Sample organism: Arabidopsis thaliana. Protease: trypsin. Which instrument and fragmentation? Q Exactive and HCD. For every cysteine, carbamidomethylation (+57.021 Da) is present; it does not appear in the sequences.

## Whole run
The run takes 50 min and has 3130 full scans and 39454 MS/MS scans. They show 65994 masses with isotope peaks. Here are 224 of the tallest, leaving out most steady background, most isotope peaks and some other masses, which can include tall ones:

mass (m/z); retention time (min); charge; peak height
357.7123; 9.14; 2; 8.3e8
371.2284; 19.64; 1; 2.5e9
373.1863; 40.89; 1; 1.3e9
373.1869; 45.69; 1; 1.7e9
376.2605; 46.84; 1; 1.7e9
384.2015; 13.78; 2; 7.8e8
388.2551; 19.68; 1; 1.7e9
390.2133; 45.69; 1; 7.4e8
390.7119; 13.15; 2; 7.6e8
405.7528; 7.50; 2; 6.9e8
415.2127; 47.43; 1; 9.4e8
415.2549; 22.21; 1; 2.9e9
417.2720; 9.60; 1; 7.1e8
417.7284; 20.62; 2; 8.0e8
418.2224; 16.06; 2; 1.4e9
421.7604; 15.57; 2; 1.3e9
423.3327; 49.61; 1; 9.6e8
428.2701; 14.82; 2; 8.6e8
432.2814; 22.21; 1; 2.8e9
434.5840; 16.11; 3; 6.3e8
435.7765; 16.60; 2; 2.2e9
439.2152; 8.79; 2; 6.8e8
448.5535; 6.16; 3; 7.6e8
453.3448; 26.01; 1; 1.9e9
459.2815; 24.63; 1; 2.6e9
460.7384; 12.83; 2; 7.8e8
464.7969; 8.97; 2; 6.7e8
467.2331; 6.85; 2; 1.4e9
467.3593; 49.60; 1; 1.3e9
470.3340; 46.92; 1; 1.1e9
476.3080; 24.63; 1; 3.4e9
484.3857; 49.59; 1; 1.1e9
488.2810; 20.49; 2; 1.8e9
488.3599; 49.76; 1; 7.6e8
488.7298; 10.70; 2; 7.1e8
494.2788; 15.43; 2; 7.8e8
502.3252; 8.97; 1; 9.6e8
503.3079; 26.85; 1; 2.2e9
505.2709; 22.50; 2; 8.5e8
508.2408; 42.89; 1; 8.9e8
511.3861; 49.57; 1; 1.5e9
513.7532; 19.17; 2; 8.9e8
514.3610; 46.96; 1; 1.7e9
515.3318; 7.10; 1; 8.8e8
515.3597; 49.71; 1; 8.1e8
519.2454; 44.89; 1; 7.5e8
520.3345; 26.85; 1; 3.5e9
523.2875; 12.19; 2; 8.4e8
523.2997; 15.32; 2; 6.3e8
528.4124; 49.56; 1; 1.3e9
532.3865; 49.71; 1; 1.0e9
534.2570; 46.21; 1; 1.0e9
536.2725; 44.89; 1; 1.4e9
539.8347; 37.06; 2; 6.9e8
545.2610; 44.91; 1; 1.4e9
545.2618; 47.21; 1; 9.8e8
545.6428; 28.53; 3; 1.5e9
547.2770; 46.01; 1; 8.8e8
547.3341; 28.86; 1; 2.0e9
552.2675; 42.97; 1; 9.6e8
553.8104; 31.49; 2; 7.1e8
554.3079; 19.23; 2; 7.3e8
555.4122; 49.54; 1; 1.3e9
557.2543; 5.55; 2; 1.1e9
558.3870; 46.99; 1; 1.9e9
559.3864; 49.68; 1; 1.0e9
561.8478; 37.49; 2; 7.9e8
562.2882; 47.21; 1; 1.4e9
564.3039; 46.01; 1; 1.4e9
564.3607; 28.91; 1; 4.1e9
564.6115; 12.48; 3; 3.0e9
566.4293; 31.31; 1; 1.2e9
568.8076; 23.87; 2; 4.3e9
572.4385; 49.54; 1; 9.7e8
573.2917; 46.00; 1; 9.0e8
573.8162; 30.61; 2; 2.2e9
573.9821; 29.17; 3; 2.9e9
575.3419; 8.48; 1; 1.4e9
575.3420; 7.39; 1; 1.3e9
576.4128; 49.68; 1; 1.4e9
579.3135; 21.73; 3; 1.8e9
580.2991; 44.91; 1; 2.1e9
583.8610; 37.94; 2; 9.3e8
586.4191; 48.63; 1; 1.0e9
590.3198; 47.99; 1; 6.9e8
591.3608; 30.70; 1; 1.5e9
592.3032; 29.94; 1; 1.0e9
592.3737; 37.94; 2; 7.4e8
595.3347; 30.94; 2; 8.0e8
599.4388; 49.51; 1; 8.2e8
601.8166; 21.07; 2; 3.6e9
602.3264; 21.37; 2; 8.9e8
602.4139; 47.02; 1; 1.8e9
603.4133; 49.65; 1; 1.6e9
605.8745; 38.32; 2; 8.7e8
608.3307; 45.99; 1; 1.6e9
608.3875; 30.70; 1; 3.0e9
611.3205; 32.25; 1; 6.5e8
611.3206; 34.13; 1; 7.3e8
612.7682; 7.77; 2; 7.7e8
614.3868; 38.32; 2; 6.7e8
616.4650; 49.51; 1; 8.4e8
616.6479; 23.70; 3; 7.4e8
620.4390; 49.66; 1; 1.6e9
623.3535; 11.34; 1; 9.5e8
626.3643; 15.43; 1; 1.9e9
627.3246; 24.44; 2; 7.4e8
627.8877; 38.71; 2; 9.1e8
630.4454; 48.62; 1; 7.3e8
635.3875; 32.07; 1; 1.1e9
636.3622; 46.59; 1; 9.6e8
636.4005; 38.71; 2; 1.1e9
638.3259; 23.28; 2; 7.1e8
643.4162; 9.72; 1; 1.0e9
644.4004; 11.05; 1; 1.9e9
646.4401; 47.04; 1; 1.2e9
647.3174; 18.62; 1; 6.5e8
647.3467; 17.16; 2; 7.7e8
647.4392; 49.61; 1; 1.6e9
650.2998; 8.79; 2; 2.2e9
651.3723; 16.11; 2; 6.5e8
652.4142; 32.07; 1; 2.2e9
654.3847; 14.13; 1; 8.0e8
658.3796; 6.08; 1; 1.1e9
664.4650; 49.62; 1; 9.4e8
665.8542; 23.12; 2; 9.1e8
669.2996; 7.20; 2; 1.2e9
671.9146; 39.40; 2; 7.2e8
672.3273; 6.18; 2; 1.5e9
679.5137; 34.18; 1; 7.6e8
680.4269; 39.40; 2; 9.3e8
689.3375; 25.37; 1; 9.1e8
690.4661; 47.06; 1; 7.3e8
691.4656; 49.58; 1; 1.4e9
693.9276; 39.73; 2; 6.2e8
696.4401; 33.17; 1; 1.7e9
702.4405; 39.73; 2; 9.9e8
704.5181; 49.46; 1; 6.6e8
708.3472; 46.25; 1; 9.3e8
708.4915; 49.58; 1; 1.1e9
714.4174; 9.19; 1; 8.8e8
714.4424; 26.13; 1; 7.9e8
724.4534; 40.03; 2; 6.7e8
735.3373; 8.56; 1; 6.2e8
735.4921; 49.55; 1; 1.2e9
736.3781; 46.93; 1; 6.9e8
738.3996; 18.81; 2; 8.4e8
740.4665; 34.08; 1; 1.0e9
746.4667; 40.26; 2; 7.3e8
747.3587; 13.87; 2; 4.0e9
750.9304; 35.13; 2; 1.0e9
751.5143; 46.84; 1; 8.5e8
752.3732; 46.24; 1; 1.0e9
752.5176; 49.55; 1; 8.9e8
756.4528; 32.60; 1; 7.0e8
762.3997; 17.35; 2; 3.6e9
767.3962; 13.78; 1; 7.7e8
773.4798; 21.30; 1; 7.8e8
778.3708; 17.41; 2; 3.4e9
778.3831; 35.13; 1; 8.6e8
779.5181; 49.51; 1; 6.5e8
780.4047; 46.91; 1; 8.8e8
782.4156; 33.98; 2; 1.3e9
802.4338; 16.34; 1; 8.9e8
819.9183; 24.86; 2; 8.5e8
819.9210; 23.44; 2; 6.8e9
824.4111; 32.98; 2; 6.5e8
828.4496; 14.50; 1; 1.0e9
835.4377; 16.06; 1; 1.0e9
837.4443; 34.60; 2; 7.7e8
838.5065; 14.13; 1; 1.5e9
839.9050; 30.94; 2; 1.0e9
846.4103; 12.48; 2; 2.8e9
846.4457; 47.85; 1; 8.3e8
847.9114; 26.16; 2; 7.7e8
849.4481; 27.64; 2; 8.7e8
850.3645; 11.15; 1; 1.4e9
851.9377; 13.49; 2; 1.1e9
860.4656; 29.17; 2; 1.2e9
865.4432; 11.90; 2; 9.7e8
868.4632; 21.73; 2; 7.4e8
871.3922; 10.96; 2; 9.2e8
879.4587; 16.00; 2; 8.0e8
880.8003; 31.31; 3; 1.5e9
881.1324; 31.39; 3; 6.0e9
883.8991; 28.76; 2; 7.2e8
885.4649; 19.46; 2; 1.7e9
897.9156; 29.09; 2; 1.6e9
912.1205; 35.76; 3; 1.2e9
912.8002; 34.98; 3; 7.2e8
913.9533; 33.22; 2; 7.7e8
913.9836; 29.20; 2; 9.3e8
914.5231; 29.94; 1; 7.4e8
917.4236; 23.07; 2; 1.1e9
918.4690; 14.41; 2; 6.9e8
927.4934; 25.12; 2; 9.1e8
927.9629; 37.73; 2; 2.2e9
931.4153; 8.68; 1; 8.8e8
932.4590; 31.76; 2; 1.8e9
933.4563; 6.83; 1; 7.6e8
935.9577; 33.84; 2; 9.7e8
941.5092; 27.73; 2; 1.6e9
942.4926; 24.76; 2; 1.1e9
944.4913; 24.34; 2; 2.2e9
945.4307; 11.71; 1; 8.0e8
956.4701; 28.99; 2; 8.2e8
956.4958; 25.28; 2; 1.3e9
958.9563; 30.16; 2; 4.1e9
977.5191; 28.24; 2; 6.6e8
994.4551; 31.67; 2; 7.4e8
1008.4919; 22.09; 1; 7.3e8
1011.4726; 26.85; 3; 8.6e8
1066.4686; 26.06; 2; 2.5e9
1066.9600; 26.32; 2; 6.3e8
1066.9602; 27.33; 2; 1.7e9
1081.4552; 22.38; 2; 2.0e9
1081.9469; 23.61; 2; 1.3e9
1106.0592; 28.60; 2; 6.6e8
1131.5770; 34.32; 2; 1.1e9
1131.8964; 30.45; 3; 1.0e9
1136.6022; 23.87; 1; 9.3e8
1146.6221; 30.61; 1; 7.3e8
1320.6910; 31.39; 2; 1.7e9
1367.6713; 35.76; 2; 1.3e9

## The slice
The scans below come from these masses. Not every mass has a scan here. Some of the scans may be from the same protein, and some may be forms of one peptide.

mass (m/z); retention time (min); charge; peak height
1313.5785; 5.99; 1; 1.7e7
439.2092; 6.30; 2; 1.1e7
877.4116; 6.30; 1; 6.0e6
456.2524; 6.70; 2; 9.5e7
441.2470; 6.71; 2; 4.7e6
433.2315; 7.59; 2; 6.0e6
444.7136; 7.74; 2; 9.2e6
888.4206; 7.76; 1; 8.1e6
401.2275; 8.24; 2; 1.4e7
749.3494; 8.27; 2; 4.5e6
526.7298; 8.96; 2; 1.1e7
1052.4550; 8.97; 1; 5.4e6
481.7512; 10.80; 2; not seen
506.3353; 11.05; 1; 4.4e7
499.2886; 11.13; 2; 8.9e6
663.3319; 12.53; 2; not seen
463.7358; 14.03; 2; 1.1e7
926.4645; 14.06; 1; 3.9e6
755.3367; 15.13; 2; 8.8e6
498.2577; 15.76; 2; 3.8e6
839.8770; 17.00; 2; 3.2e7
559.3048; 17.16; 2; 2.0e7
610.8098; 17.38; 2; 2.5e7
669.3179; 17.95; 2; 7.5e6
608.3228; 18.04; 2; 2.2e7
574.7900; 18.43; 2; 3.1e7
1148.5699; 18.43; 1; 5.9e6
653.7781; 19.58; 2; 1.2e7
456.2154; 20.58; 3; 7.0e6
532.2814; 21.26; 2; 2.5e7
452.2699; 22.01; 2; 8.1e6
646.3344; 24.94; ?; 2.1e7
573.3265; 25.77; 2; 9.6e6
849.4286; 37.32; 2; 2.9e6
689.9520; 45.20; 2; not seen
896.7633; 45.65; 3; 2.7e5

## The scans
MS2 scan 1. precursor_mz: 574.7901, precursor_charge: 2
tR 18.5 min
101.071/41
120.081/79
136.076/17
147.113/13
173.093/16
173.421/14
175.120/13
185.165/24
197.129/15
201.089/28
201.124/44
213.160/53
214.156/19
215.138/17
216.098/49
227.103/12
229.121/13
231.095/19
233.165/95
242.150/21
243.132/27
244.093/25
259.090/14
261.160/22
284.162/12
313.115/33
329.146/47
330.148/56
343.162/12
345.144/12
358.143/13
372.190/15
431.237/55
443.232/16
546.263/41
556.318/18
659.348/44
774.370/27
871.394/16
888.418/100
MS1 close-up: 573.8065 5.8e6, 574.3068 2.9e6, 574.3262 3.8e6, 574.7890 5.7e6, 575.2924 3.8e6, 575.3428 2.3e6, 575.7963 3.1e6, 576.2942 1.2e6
Interpretation: FINDLDAGAGR
P(correct): 99%
Other possibilities: none
From: Ribulose bisphosphate carboxylase/oxygenase activase, chloroplastic (RCA, P10896)
Peak identities:
175.120,y1
431.237,y5
546.263,y6
659.348,y7
774.370,y8
888.418,y9
261.160,b2
871.394,y9-17
233.165,a2
201.124,int(DL-28)
229.121,int(DL)
244.093,int(DAG)
343.162,int(IND)
120.081,immonium F

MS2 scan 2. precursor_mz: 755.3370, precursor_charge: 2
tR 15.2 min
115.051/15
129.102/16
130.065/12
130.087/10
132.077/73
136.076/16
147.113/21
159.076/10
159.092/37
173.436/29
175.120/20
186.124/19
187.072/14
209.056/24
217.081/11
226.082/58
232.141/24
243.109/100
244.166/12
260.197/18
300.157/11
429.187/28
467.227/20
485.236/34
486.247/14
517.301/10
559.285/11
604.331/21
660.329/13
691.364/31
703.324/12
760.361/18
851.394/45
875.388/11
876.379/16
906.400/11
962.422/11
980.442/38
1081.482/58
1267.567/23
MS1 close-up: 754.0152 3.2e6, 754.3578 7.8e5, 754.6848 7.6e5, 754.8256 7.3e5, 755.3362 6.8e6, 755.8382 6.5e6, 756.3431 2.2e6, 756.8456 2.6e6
Interpretation: NQWTECSSQELK
P(correct): 99%
Other possibilities: none
From: Mini-chromosome maintenance complex-binding protein (ETG1, Q501D5)
Peak identities:
147.113,y1
260.197,y2
517.301,y4
604.331,y5
691.364,y6
851.394,y7
980.442,y8
1081.482,y9
1267.567,y10
243.109,b2
429.187,b3
129.102,y1-18
130.087,y1-17
962.422,y8-18
226.082,b2-17
159.092,immonium W

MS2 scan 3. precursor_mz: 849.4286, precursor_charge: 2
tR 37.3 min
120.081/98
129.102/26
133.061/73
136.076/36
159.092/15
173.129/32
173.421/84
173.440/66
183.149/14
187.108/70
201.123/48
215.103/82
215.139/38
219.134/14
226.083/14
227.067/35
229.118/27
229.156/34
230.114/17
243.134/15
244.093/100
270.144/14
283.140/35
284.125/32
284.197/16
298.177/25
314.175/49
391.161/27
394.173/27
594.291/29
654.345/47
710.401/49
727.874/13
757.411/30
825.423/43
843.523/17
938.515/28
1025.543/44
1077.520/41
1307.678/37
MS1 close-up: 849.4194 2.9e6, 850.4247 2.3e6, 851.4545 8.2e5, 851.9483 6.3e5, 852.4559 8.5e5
Interpretation: DQFPGQSIDFFGALR
P(correct): 90%
Other possibilities: none
From: Ribulose bisphosphate carboxylase/oxygenase activase, chloroplastic (RCA, P10896)
Peak identities:
710.401,y6
825.423,y7
938.515,y8
1025.543,y9
1307.678,y12
654.345,y12^2
727.874,y13^2
244.093,b2
391.161,b3
226.083,b2-18
227.067,b2-17
283.140,int(PGQ)
120.081,immonium F

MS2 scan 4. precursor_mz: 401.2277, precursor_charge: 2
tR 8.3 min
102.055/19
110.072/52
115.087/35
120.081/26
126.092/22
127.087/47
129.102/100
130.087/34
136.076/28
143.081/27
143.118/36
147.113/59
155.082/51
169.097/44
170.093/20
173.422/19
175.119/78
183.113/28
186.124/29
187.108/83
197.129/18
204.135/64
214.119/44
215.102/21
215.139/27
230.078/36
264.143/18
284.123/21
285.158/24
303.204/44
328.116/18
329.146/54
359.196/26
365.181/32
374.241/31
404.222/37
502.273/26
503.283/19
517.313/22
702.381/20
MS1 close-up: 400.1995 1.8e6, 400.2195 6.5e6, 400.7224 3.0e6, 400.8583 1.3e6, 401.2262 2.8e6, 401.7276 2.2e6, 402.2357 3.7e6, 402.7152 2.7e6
Interpretation: VDNVAVGK
P(correct): 99%
Other possibilities: none
From: Mini-chromosome maintenance complex-binding protein (ETG1, Q501D5)
Peak identities:
147.113,y1
204.135,y2
303.204,y3
374.241,y4
702.381,y7
215.102,b2
329.146,b3
129.102,y1-18
130.087,y1-17
186.124,y2-18
187.108,a2
285.158,int(NVA)

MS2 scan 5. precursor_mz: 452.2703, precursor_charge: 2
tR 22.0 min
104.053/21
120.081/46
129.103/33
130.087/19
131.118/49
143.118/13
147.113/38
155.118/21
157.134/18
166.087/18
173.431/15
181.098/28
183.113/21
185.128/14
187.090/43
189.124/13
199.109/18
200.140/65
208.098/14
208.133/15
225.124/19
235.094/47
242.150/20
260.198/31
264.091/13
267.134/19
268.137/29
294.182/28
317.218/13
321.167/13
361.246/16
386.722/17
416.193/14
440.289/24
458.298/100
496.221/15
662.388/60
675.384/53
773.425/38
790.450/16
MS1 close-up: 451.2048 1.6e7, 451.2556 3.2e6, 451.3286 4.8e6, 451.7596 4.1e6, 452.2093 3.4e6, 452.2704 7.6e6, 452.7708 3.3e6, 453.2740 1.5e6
Interpretation: IQGFPTLK
P(correct): 99%
Other possibilities: none
From: Protein disulfide isomerase-like 1-2 (PDIL1-2, Q9SRG3)
Peak identities:
147.113,y1
260.198,y2
361.246,y3
458.298,y4
662.388,y6
790.450,y7
242.150,b2
129.103,y1-18
130.087,y1-17
440.289,y4-18
294.182,y5-18^2
773.425,y7-17
386.722,y7-18^2
225.124,b2-17
181.098,int(PT-18)
199.109,int(PT)
120.081,immonium F

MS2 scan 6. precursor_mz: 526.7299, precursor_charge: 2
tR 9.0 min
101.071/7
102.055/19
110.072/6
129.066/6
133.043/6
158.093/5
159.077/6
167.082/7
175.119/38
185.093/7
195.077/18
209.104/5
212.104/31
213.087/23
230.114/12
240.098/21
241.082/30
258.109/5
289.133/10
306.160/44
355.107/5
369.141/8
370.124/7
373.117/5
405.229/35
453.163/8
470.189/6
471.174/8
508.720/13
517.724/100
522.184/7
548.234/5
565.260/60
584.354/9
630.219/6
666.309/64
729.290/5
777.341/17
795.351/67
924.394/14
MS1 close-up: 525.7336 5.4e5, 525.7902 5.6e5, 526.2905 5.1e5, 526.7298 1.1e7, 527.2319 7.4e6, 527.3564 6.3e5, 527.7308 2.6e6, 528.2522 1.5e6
Interpretation: QEETCVMR
P(correct): 99%
Other possibilities: none
From: Mitochondrial import inner membrane translocase subunit TIM9 (TIM9, Q9XGX9)
Peak identities:
175.119,y1
306.160,y2
405.229,y3
565.260,y4
666.309,y5
795.351,y6
924.394,y7
258.109,b2
158.093,y1-17
289.133,y2-17
548.234,y4-17
777.341,y6-18
240.098,b2-18
241.082,b2-17
369.141,b3-18
370.124,b3-17
470.189,b4-18
471.174,b4-17
630.219,b5-18
729.290,b6-18
101.071,a1
230.114,a2
517.724,precursor-18^2
102.055,immonium E
133.043,immonium C(cam)

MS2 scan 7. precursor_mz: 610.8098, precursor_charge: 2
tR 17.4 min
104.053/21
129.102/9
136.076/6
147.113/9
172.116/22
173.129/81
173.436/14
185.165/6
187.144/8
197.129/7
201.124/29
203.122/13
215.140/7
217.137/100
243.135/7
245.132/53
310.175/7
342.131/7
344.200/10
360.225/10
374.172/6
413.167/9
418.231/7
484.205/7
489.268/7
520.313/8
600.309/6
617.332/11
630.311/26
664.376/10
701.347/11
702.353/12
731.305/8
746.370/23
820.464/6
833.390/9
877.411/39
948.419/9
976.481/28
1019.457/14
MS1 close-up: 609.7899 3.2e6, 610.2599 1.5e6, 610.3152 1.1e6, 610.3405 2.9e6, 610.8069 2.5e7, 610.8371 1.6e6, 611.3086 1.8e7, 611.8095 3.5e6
Interpretation: MLVMEQENVK
P(correct): 90%
Other possibilities: none
From: Ribulose bisphosphate carboxylase/oxygenase activase, chloroplastic (RCA, P10896)
Peak identities:
147.113,y1
360.225,y3
489.268,y4
617.332,y5
746.370,y6
877.411,y7
976.481,y8
245.132,b2
344.200,b3
129.102,y1-18
217.137,a2
104.053,immonium M

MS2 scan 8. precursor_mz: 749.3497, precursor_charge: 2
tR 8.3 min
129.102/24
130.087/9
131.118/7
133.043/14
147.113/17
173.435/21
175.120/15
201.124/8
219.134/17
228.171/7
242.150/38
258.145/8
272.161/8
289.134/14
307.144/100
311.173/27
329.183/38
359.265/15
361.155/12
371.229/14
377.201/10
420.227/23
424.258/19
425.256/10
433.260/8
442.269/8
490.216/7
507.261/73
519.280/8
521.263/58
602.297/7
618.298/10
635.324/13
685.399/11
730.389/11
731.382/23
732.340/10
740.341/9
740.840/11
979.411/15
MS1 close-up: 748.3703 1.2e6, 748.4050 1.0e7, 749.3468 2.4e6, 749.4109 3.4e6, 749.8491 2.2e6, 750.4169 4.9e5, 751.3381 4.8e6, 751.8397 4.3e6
Interpretation: RQEASYEDAATEK
P(correct): 90%
Other possibilities: none
From: Transcription initiation factor TFIID subunit 15b (TAF15B, Q94KD0)
Peak identities:
147.113,y1
377.201,y3
519.280,y5
979.411,b8
490.216,b8^2
129.102,y1-18
130.087,y1-17
258.145,y2-18
740.341,precursor-18^2
740.840,precursor-17^2

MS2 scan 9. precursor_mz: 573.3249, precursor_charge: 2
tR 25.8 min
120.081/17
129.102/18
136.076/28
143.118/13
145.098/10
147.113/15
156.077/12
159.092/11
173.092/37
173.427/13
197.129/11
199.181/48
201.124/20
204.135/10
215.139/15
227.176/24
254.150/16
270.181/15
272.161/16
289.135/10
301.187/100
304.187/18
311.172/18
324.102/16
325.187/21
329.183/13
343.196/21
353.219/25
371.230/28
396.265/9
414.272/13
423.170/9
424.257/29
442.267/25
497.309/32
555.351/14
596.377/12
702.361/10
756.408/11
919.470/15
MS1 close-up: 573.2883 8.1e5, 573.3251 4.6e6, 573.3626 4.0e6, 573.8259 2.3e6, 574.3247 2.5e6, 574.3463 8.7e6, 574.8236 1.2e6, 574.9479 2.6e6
Interpretation: LLYCVPVPGK
P(correct): 99%
Other possibilities: none
From: Mini-chromosome maintenance complex-binding protein (ETG1, Q501D5)
Peak identities:
147.113,y1
204.135,y2
301.187,y3
497.309,y5
596.377,y6
756.408,y7
919.470,y8
227.176,b2
129.102,y1-18
199.181,a2
254.150,int(VPG)
423.170,int(YCV)
136.076,immonium Y

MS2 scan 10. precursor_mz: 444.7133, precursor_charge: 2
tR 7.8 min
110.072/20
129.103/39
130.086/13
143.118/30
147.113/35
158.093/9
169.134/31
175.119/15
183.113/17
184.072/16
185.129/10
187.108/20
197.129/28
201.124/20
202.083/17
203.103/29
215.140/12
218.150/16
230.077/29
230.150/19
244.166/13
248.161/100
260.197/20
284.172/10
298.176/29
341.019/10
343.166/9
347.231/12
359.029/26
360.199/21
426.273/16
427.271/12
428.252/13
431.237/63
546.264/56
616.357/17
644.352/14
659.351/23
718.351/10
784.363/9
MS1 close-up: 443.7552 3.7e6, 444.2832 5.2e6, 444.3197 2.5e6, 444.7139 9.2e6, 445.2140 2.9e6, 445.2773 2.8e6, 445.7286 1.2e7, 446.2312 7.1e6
Relative to scan 1, the neutral mass is about 260.15 Da lighter. Recurring here: scan 1's y1, y5, y6 and y7.
Interpretation: NDLDAGAGR
P(correct): 99%
Other possibilities: none
From: Ribulose bisphosphate carboxylase/oxygenase activase, chloroplastic (RCA, P10896)
Peak identities:
175.119,y1
360.199,y4
431.237,y5
546.264,y6
659.351,y7
230.077,b2
158.093,y1-17
202.083,a2

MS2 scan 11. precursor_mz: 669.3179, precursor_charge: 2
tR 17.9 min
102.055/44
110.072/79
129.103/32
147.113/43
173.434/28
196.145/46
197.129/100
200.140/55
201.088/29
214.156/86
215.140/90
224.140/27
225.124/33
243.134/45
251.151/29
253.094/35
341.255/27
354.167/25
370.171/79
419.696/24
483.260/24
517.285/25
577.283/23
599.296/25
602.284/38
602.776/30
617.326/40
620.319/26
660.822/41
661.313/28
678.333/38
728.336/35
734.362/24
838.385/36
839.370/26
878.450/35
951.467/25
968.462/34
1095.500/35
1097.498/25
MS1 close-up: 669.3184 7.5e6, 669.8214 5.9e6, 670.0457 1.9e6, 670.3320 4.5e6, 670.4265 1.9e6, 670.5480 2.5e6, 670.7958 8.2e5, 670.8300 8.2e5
Interpretation: LEGCSLTSDDLK
P(correct): 90%
Other possibilities: none
From: Uncharacterized protein F9G14_50 (F9G14_50, Q9LZ11)
Peak identities:
147.113,y1
577.283,y5
678.333,y6
878.450,y8
1095.500,y10
243.134,b2
129.103,y1-18
225.124,b2-18
215.140,a2
102.055,immonium E

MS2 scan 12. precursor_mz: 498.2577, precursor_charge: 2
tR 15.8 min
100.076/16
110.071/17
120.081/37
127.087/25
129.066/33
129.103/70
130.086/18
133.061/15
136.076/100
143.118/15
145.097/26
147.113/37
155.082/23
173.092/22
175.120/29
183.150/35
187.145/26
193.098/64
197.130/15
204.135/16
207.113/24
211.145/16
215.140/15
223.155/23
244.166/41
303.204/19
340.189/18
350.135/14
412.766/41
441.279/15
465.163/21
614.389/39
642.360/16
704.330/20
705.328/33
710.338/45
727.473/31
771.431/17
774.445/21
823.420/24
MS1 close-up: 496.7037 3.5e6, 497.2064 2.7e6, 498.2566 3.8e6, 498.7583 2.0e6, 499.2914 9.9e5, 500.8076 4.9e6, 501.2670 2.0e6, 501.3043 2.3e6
Interpretation: ATLDDYAVK
P(correct): 90%
Other possibilities: none
From: Conserved oligomeric Golgi complex subunit 5 (COG5, Q9C9V9)
Peak identities:
147.113,y1
710.338,y6
823.420,y7
173.092,b2
129.103,y1-18
130.086,y1-17
155.082,b2-18
145.097,a2
350.135,int(DYA)
465.163,int(DDYA)
136.076,immonium Y

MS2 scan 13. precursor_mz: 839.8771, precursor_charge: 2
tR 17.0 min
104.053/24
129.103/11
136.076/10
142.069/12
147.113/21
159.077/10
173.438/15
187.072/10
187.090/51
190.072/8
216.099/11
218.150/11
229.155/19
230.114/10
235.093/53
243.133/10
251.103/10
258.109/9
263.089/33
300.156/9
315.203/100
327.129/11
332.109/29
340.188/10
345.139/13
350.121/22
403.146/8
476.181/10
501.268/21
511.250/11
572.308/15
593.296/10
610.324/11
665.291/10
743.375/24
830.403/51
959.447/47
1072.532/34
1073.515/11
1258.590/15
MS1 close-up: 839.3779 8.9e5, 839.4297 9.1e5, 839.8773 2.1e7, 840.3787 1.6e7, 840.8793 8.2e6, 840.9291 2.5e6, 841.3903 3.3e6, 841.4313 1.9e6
Interpretation: MMSAGELESGNAGEPAK
P(correct): 99%
Other possibilities: none
From: Ribulose bisphosphate carboxylase/oxygenase activase, chloroplastic (RCA, P10896)
Peak identities:
147.113,y1
218.150,y2
315.203,y3
501.268,y5
572.308,y6
743.375,y8
830.403,y9
959.447,y10
1072.532,y11
1258.590,y13
263.089,b2
350.121,b3
129.103,y1-18
332.109,b3-18
403.146,b4-18
235.093,a2
159.077,int(SA)
187.072,int(GE)
216.099,int(SAG)
243.133,int(EL)
258.109,int(AGE)
300.156,int(GEL)
345.139,int(SAGE)
104.053,immonium M

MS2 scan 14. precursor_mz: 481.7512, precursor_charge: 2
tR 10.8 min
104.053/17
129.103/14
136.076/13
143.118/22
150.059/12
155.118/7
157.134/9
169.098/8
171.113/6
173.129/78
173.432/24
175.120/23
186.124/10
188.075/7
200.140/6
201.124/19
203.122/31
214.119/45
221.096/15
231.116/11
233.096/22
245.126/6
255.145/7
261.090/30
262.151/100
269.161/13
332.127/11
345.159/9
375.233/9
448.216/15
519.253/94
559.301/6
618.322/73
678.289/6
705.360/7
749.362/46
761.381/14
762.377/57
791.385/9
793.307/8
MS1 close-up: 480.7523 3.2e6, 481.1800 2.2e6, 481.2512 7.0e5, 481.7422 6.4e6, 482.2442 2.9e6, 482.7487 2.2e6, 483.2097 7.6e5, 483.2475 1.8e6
Interpretation: SLGSQDLSR
P(correct): 99%
Other possibilities: none
From: Mini-chromosome maintenance complex-binding protein (ETG1, Q501D5)
Peak identities:
175.120,y1
262.151,y2
375.233,y3
618.322,y5
705.360,y6
762.377,y7
201.124,b2
245.126,y2-17
173.129,a2
143.118,int(LG-28)
171.113,int(LG)

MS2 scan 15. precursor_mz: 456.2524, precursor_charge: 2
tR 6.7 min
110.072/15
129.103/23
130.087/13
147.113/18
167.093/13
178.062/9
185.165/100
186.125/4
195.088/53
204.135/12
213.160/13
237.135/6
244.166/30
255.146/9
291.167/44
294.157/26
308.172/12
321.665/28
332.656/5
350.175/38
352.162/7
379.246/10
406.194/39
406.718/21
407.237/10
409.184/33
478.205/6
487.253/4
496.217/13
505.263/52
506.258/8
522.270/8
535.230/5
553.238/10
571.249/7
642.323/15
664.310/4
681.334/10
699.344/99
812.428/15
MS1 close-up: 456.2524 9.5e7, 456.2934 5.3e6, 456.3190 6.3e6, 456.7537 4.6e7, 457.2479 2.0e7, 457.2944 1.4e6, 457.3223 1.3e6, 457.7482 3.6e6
Interpretation: AVVDHSVGK
P(correct): 45%
Other possibilities: AVVHDSVGK - 40%
The order of two neighbouring residues is in doubt.
From: Probable cadmium/zinc-transporting ATPase HMA1, chloroplastic (HMA1, Q9M3H5), if the peptide is right
Peak identities (best match):
147.113,y1
204.135,y2
642.323,y6
321.665,y6^2
522.270,b5
129.103,y1-18
130.087,y1-17
186.125,y2-18
255.146,y5-18^2
110.072,immonium H

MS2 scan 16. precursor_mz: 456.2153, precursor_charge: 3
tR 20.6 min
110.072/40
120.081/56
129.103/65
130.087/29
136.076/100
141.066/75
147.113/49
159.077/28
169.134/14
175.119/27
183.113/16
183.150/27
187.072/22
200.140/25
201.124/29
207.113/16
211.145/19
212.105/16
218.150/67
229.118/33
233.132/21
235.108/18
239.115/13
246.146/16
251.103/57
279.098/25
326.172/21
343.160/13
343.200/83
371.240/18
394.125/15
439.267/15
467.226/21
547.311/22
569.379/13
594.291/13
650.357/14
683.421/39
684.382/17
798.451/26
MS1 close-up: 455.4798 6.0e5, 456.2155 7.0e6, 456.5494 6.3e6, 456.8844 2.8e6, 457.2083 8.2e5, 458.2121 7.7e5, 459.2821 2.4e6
Interpretation: ADYDFAHTLDAK
P(correct): 90%
Other possibilities: none
From: Protein disulfide isomerase-like 1-2 (PDIL1-2, Q9SRG3)
Peak identities:
147.113,y1
218.150,y2
547.311,y5
187.072,b2
129.103,y1-18
130.087,y1-17
200.140,y2-18
201.124,y2-17
159.077,a2
394.125,int(DYD)
467.226,int(HTLD)
110.072,immonium H
120.081,immonium F
136.076,immonium Y

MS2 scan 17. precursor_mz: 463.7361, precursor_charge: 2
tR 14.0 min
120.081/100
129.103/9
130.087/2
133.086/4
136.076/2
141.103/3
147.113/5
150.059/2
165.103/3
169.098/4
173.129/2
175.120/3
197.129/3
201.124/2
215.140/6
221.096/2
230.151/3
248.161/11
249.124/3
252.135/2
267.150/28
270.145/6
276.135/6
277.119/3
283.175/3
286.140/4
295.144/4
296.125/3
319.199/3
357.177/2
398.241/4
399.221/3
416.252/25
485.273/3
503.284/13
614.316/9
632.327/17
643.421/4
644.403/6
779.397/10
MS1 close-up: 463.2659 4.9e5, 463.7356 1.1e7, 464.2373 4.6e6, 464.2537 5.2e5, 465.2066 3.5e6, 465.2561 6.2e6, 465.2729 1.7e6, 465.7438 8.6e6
Interpretation: FFESPATK
P(correct): 99%
Other possibilities: none
From: Protein disulfide isomerase-like 1-2 (PDIL1-2, Q9SRG3)
Peak identities:
147.113,y1
248.161,y2
319.199,y3
416.252,y4
503.284,y5
632.327,y6
779.397,y7
295.144,b2
129.103,y1-18
130.087,y1-17
230.151,y2-18
398.241,y4-18
399.221,y4-17
485.273,y5-18
614.316,y6-18
267.150,a2
141.103,int(PA-28)
169.098,int(PA)
249.124,int(FE-28)
252.135,int(PAT-18)
270.145,int(PAT)
277.119,int(FE)
357.177,int(SPAT)
120.081,immonium F

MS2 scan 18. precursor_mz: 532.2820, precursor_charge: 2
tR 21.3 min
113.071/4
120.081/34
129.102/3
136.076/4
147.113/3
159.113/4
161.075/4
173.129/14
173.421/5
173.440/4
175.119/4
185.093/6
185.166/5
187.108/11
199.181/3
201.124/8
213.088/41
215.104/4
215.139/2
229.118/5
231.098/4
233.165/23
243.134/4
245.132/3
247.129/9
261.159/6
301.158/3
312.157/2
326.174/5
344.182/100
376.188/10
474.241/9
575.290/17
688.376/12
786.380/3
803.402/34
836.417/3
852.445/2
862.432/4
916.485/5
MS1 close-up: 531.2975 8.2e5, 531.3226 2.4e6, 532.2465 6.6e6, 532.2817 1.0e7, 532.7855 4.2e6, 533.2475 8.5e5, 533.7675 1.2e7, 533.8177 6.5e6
Interpretation: FLDLTGQNR
P(correct): 99%
Other possibilities: none
From: Mini-chromosome maintenance complex-binding protein (ETG1, Q501D5)
Peak identities:
175.119,y1
474.241,y4
575.290,y5
688.376,y6
803.402,y7
916.485,y8
261.159,b2
376.188,b3
786.380,y7-17
233.165,a2
120.081,immonium F

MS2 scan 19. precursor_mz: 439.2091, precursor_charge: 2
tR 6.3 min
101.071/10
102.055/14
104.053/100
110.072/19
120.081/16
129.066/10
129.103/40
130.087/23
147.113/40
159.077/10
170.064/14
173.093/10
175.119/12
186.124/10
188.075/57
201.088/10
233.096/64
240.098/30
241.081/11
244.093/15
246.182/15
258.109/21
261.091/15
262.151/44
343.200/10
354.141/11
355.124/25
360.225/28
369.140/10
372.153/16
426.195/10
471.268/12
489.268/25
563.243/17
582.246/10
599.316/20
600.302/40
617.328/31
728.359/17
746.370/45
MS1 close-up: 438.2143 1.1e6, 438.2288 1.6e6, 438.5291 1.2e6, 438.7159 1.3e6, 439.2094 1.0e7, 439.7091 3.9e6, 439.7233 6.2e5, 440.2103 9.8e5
Against scan 7, this peptide measures about 343.20 Da lighter. The peaks in common include scan 7's y1, y3, y4, y5 and y6.
Interpretation: MEQENVK
P(correct): 99%
Other possibilities: none
From: Ribulose bisphosphate carboxylase/oxygenase activase, chloroplastic (RCA, P10896)
Peak identities:
147.113,y1
246.182,y2
360.225,y3
489.268,y4
617.328,y5
746.370,y6
261.091,b2
129.103,y1-18
130.087,y1-17
343.200,y3-17
599.316,y5-18
600.302,y5-17
728.359,y6-18
233.096,a2
240.098,int(EQ-18)
244.093,int(EN)
258.109,int(EQ)
354.141,int(QEN-18)
372.153,int(QEN)
101.071,immonium Q
102.055,immonium E
104.053,immonium M

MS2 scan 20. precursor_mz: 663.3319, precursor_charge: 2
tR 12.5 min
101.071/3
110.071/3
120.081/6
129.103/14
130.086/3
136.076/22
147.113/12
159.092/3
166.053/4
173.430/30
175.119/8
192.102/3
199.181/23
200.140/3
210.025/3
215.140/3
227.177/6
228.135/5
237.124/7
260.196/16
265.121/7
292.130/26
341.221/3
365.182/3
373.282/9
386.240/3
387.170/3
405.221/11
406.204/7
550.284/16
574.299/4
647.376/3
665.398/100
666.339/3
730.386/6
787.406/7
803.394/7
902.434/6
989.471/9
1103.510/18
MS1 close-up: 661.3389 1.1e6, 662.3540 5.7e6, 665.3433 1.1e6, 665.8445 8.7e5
Interpretation: not identified

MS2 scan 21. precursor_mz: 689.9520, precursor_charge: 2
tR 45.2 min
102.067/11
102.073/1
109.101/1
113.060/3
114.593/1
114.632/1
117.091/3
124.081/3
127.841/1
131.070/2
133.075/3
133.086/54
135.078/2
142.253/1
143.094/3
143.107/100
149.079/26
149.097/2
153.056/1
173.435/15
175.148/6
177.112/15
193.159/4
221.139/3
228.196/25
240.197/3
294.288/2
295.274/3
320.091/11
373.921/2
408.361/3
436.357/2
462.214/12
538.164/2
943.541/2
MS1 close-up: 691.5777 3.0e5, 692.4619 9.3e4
Interpretation: unknown

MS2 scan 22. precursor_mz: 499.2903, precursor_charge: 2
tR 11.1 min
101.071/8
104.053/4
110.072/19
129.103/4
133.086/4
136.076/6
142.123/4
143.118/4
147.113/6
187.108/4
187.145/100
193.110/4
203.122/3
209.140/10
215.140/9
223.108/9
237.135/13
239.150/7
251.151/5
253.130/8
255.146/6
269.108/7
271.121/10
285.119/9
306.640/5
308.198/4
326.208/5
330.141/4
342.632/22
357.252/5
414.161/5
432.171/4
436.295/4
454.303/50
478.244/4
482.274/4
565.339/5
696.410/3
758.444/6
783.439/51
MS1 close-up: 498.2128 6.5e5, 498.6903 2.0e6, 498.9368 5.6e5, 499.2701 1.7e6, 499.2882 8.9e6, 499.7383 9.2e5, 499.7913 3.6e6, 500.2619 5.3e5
Interpretation: TISNQPPLK
P(correct): 99%
Other possibilities: none
From: Probable plastid-lipid-associated protein 1, chloroplastic (PAP1, O81439)
Peak identities:
147.113,y1
357.252,y3
454.303,y4
696.410,y6
783.439,y7
215.140,b2
129.103,y1-18
436.295,y4-18
565.339,y5-17
187.145,a2
308.198,int(PPL)
330.141,int(SNQ)
101.071,immonium Q

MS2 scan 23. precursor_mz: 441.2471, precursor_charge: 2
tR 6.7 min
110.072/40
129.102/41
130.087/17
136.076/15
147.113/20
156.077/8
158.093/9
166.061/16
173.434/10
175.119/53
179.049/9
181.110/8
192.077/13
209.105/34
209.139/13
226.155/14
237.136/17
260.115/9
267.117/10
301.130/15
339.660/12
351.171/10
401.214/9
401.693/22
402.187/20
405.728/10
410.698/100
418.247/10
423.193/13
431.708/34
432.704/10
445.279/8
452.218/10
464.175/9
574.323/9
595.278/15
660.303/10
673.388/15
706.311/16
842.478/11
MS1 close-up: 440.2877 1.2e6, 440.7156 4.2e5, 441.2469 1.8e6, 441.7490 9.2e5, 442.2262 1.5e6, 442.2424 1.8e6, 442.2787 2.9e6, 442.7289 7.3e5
Interpretation: AHVEGQLK
P(correct): 99%
Other possibilities: none
From: Uncharacterized protein At5g48960; K19E20.8 (K19E20.8, Q8W4J4)
Peak identities:
147.113,y1
445.279,y4
574.323,y5
673.388,y6
405.728,y7^2
209.105,b2
129.102,y1-18
130.087,y1-17
181.110,a2
110.072,immonium H

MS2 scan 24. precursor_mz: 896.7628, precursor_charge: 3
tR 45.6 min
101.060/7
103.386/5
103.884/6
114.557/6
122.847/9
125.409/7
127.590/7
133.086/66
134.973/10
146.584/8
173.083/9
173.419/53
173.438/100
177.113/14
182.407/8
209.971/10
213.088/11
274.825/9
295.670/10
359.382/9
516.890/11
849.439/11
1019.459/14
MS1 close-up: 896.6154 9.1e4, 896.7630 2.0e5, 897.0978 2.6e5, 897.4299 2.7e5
Interpretation: unidentified

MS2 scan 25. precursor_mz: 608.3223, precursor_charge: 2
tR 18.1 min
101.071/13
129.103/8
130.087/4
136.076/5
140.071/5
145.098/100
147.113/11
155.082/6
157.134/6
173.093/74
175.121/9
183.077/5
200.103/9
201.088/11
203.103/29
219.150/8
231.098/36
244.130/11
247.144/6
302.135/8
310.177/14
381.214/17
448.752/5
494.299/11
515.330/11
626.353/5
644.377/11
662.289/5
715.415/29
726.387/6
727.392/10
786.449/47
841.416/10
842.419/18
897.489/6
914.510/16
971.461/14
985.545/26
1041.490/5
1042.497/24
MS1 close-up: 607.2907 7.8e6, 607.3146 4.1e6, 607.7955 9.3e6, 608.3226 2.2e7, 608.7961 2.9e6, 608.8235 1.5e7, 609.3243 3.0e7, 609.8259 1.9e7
Interpretation: TEAQAAENLIR
P(correct): 99%
Other possibilities: none
From: Uncharacterized protein At5g48960; K19E20.8 (K19E20.8, Q8W4J4)
Peak identities:
175.121,y1
515.330,y4
644.377,y5
715.415,y6
786.449,y7
914.510,y8
985.545,y9
231.098,b2
302.135,b3
897.489,y8-17
448.752,y8-18^2
203.103,a2
101.071,immonium Q
Looks chimeric with: TAAEDTMLAYK (2+, m/z 607.29): y1 147.113, b2 173.093, b3 244.130, y2 310.177, y3 381.214, y4 494.299, y6 726.387, y7 841.416, y9 1041.490

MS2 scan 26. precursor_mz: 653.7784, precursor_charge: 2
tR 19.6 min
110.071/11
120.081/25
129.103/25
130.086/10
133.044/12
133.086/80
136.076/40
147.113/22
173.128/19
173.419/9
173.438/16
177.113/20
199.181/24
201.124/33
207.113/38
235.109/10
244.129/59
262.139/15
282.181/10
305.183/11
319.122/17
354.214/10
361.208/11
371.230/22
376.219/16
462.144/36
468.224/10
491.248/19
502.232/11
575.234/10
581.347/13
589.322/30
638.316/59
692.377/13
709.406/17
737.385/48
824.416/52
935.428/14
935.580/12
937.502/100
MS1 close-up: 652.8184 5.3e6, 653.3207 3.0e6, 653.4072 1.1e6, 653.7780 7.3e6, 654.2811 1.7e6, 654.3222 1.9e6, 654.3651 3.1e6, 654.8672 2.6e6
Interpretation: AYDYCMENLK
P(correct): 60%
Other possibilities: none
From: Uncharacterized protein At5g48960; K19E20.8 (K19E20.8, Q8W4J4), if the peptide is right
Peak identities:
147.113,y1
235.109,b2
129.103,y1-18
130.086,y1-17
207.113,a2
133.044,immonium C(cam)
136.076,immonium Y

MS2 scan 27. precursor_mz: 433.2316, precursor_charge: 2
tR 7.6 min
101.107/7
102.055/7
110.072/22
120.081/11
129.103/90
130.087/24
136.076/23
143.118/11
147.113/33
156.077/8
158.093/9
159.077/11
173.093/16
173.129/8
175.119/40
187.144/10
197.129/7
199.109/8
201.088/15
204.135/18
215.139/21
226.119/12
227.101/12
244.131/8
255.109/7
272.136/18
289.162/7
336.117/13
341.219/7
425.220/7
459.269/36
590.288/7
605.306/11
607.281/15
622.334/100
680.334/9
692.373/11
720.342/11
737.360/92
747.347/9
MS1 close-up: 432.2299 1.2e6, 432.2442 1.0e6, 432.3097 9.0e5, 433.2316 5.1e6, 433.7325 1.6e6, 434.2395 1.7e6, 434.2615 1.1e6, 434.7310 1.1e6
Interpretation: KDYGINR
P(correct): 98%
Other possibilities: none
From: Mini-chromosome maintenance complex-binding protein (ETG1, Q501D5)
Peak identities:
175.119,y1
289.162,y2
459.269,y4
622.334,y5
737.360,y6
244.131,b2
158.093,y1-17
272.136,y2-17
605.306,y5-17
226.119,b2-18
227.101,b2-17
101.107,a1
336.117,int(DYG)
136.076,immonium Y

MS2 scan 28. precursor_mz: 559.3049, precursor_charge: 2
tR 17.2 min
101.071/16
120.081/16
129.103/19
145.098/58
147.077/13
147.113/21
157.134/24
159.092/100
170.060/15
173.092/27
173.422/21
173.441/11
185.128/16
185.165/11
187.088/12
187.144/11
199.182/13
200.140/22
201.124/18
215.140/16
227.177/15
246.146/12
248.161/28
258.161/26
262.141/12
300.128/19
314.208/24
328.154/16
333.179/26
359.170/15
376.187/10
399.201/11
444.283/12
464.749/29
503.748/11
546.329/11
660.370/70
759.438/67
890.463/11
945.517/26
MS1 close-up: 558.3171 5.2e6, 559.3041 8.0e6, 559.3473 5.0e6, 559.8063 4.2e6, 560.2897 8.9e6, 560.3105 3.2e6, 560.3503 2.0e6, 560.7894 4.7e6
Interpretation: TAWVNNAITK
P(correct): 99%
Other possibilities: none
From: Glutathione S-transferase Z1 (GSTZ1, Q9ZVQ3)
Peak identities:
147.113,y1
248.161,y2
546.329,y5
660.370,y6
759.438,y7
945.517,y8
173.092,b2
359.170,b3
129.103,y1-18
464.749,y8-17^2
145.098,a2
157.134,int(AI-28)
185.128,int(AI)
187.144,int(IT-28)
215.140,int(IT)
399.201,int(VNNA)
159.092,immonium W

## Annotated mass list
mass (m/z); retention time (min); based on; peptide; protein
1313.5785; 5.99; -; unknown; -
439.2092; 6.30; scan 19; MEQENVK; RCA
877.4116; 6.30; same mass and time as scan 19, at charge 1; MEQENVK; RCA
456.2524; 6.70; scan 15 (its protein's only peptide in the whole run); AVVDHSVGK (only a guess); HMA1, if the peptide is right (rests on one peptide)
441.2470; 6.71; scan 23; AHVEGQLK; K19E20.8
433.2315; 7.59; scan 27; KDYGINR; ETG1
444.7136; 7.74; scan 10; NDLDAGAGR; RCA
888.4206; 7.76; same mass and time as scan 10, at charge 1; NDLDAGAGR; RCA
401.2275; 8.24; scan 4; VDNVAVGK; ETG1
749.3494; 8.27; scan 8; RQEASYEDAATEK; TAF15B
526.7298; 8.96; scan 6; QEETCVMR; TIM9
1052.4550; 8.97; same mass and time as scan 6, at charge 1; QEETCVMR; TIM9
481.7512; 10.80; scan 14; SLGSQDLSR; ETG1
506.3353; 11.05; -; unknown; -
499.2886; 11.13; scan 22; TISNQPPLK; PAP1
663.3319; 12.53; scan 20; unknown; -
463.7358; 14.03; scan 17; FFESPATK; PDIL1-2
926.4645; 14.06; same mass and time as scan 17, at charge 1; FFESPATK; PDIL1-2
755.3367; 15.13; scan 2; NQWTECSSQELK; ETG1
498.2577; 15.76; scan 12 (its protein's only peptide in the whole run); ATLDDYAVK; COG5 (rests on one peptide)
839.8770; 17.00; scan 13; MMSAGELESGNAGEPAK; RCA
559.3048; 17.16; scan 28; TAWVNNAITK; GSTZ1
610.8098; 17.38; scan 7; MLVMEQENVK; RCA
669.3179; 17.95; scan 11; LEGCSLTSDDLK; Uncharacterized protein F9G14_50 (Q9LZ11)
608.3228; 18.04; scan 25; TEAQAAENLIR; K19E20.8
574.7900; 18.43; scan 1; FINDLDAGAGR; RCA
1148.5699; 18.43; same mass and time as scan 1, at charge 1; FINDLDAGAGR; RCA
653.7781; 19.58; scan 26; AYDYCMENLK (uncertain); K19E20.8, if the peptide is right
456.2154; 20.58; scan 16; ADYDFAHTLDAK; PDIL1-2
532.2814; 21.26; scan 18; FLDLTGQNR; ETG1
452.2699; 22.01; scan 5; IQGFPTLK; PDIL1-2
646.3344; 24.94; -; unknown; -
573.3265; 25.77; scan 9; LLYCVPVPGK; ETG1
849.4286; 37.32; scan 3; DQFPGQSIDFFGALR; RCA
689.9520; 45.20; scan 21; unknown; -
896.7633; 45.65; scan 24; unknown; -

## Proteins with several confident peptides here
- Scans 1, 3, 7, 10, 13 and 19: 6 peptides of Ribulose bisphosphate carboxylase/oxygenase activase, chloroplastic (RCA, P10896). These scans cover residues 188-204, 226-236, 335-349 and 399-408 of its 474 residues.
- Scans 2, 4, 9, 14, 18 and 27: 6 peptides of Mini-chromosome maintenance complex-binding protein (ETG1, Q501D5). These scans cover residues 125-146, 149-157, 345-352, 402-408 and 544-552 of its 589 residues.
- Scans 5, 16 and 17: 3 peptides of Protein disulfide isomerase-like 1-2 (PDIL1-2, Q9SRG3). These scans cover residues 103-110, 187-198 and 260-267 of its 508 residues.
- Scans 23 and 25: 2 peptides of Uncharacterized protein At5g48960; K19E20.8 (K19E20.8, Q8W4J4). These scans cover residues 138-148 and 328-335 of its 642 residues. Scan 26 may belong here too.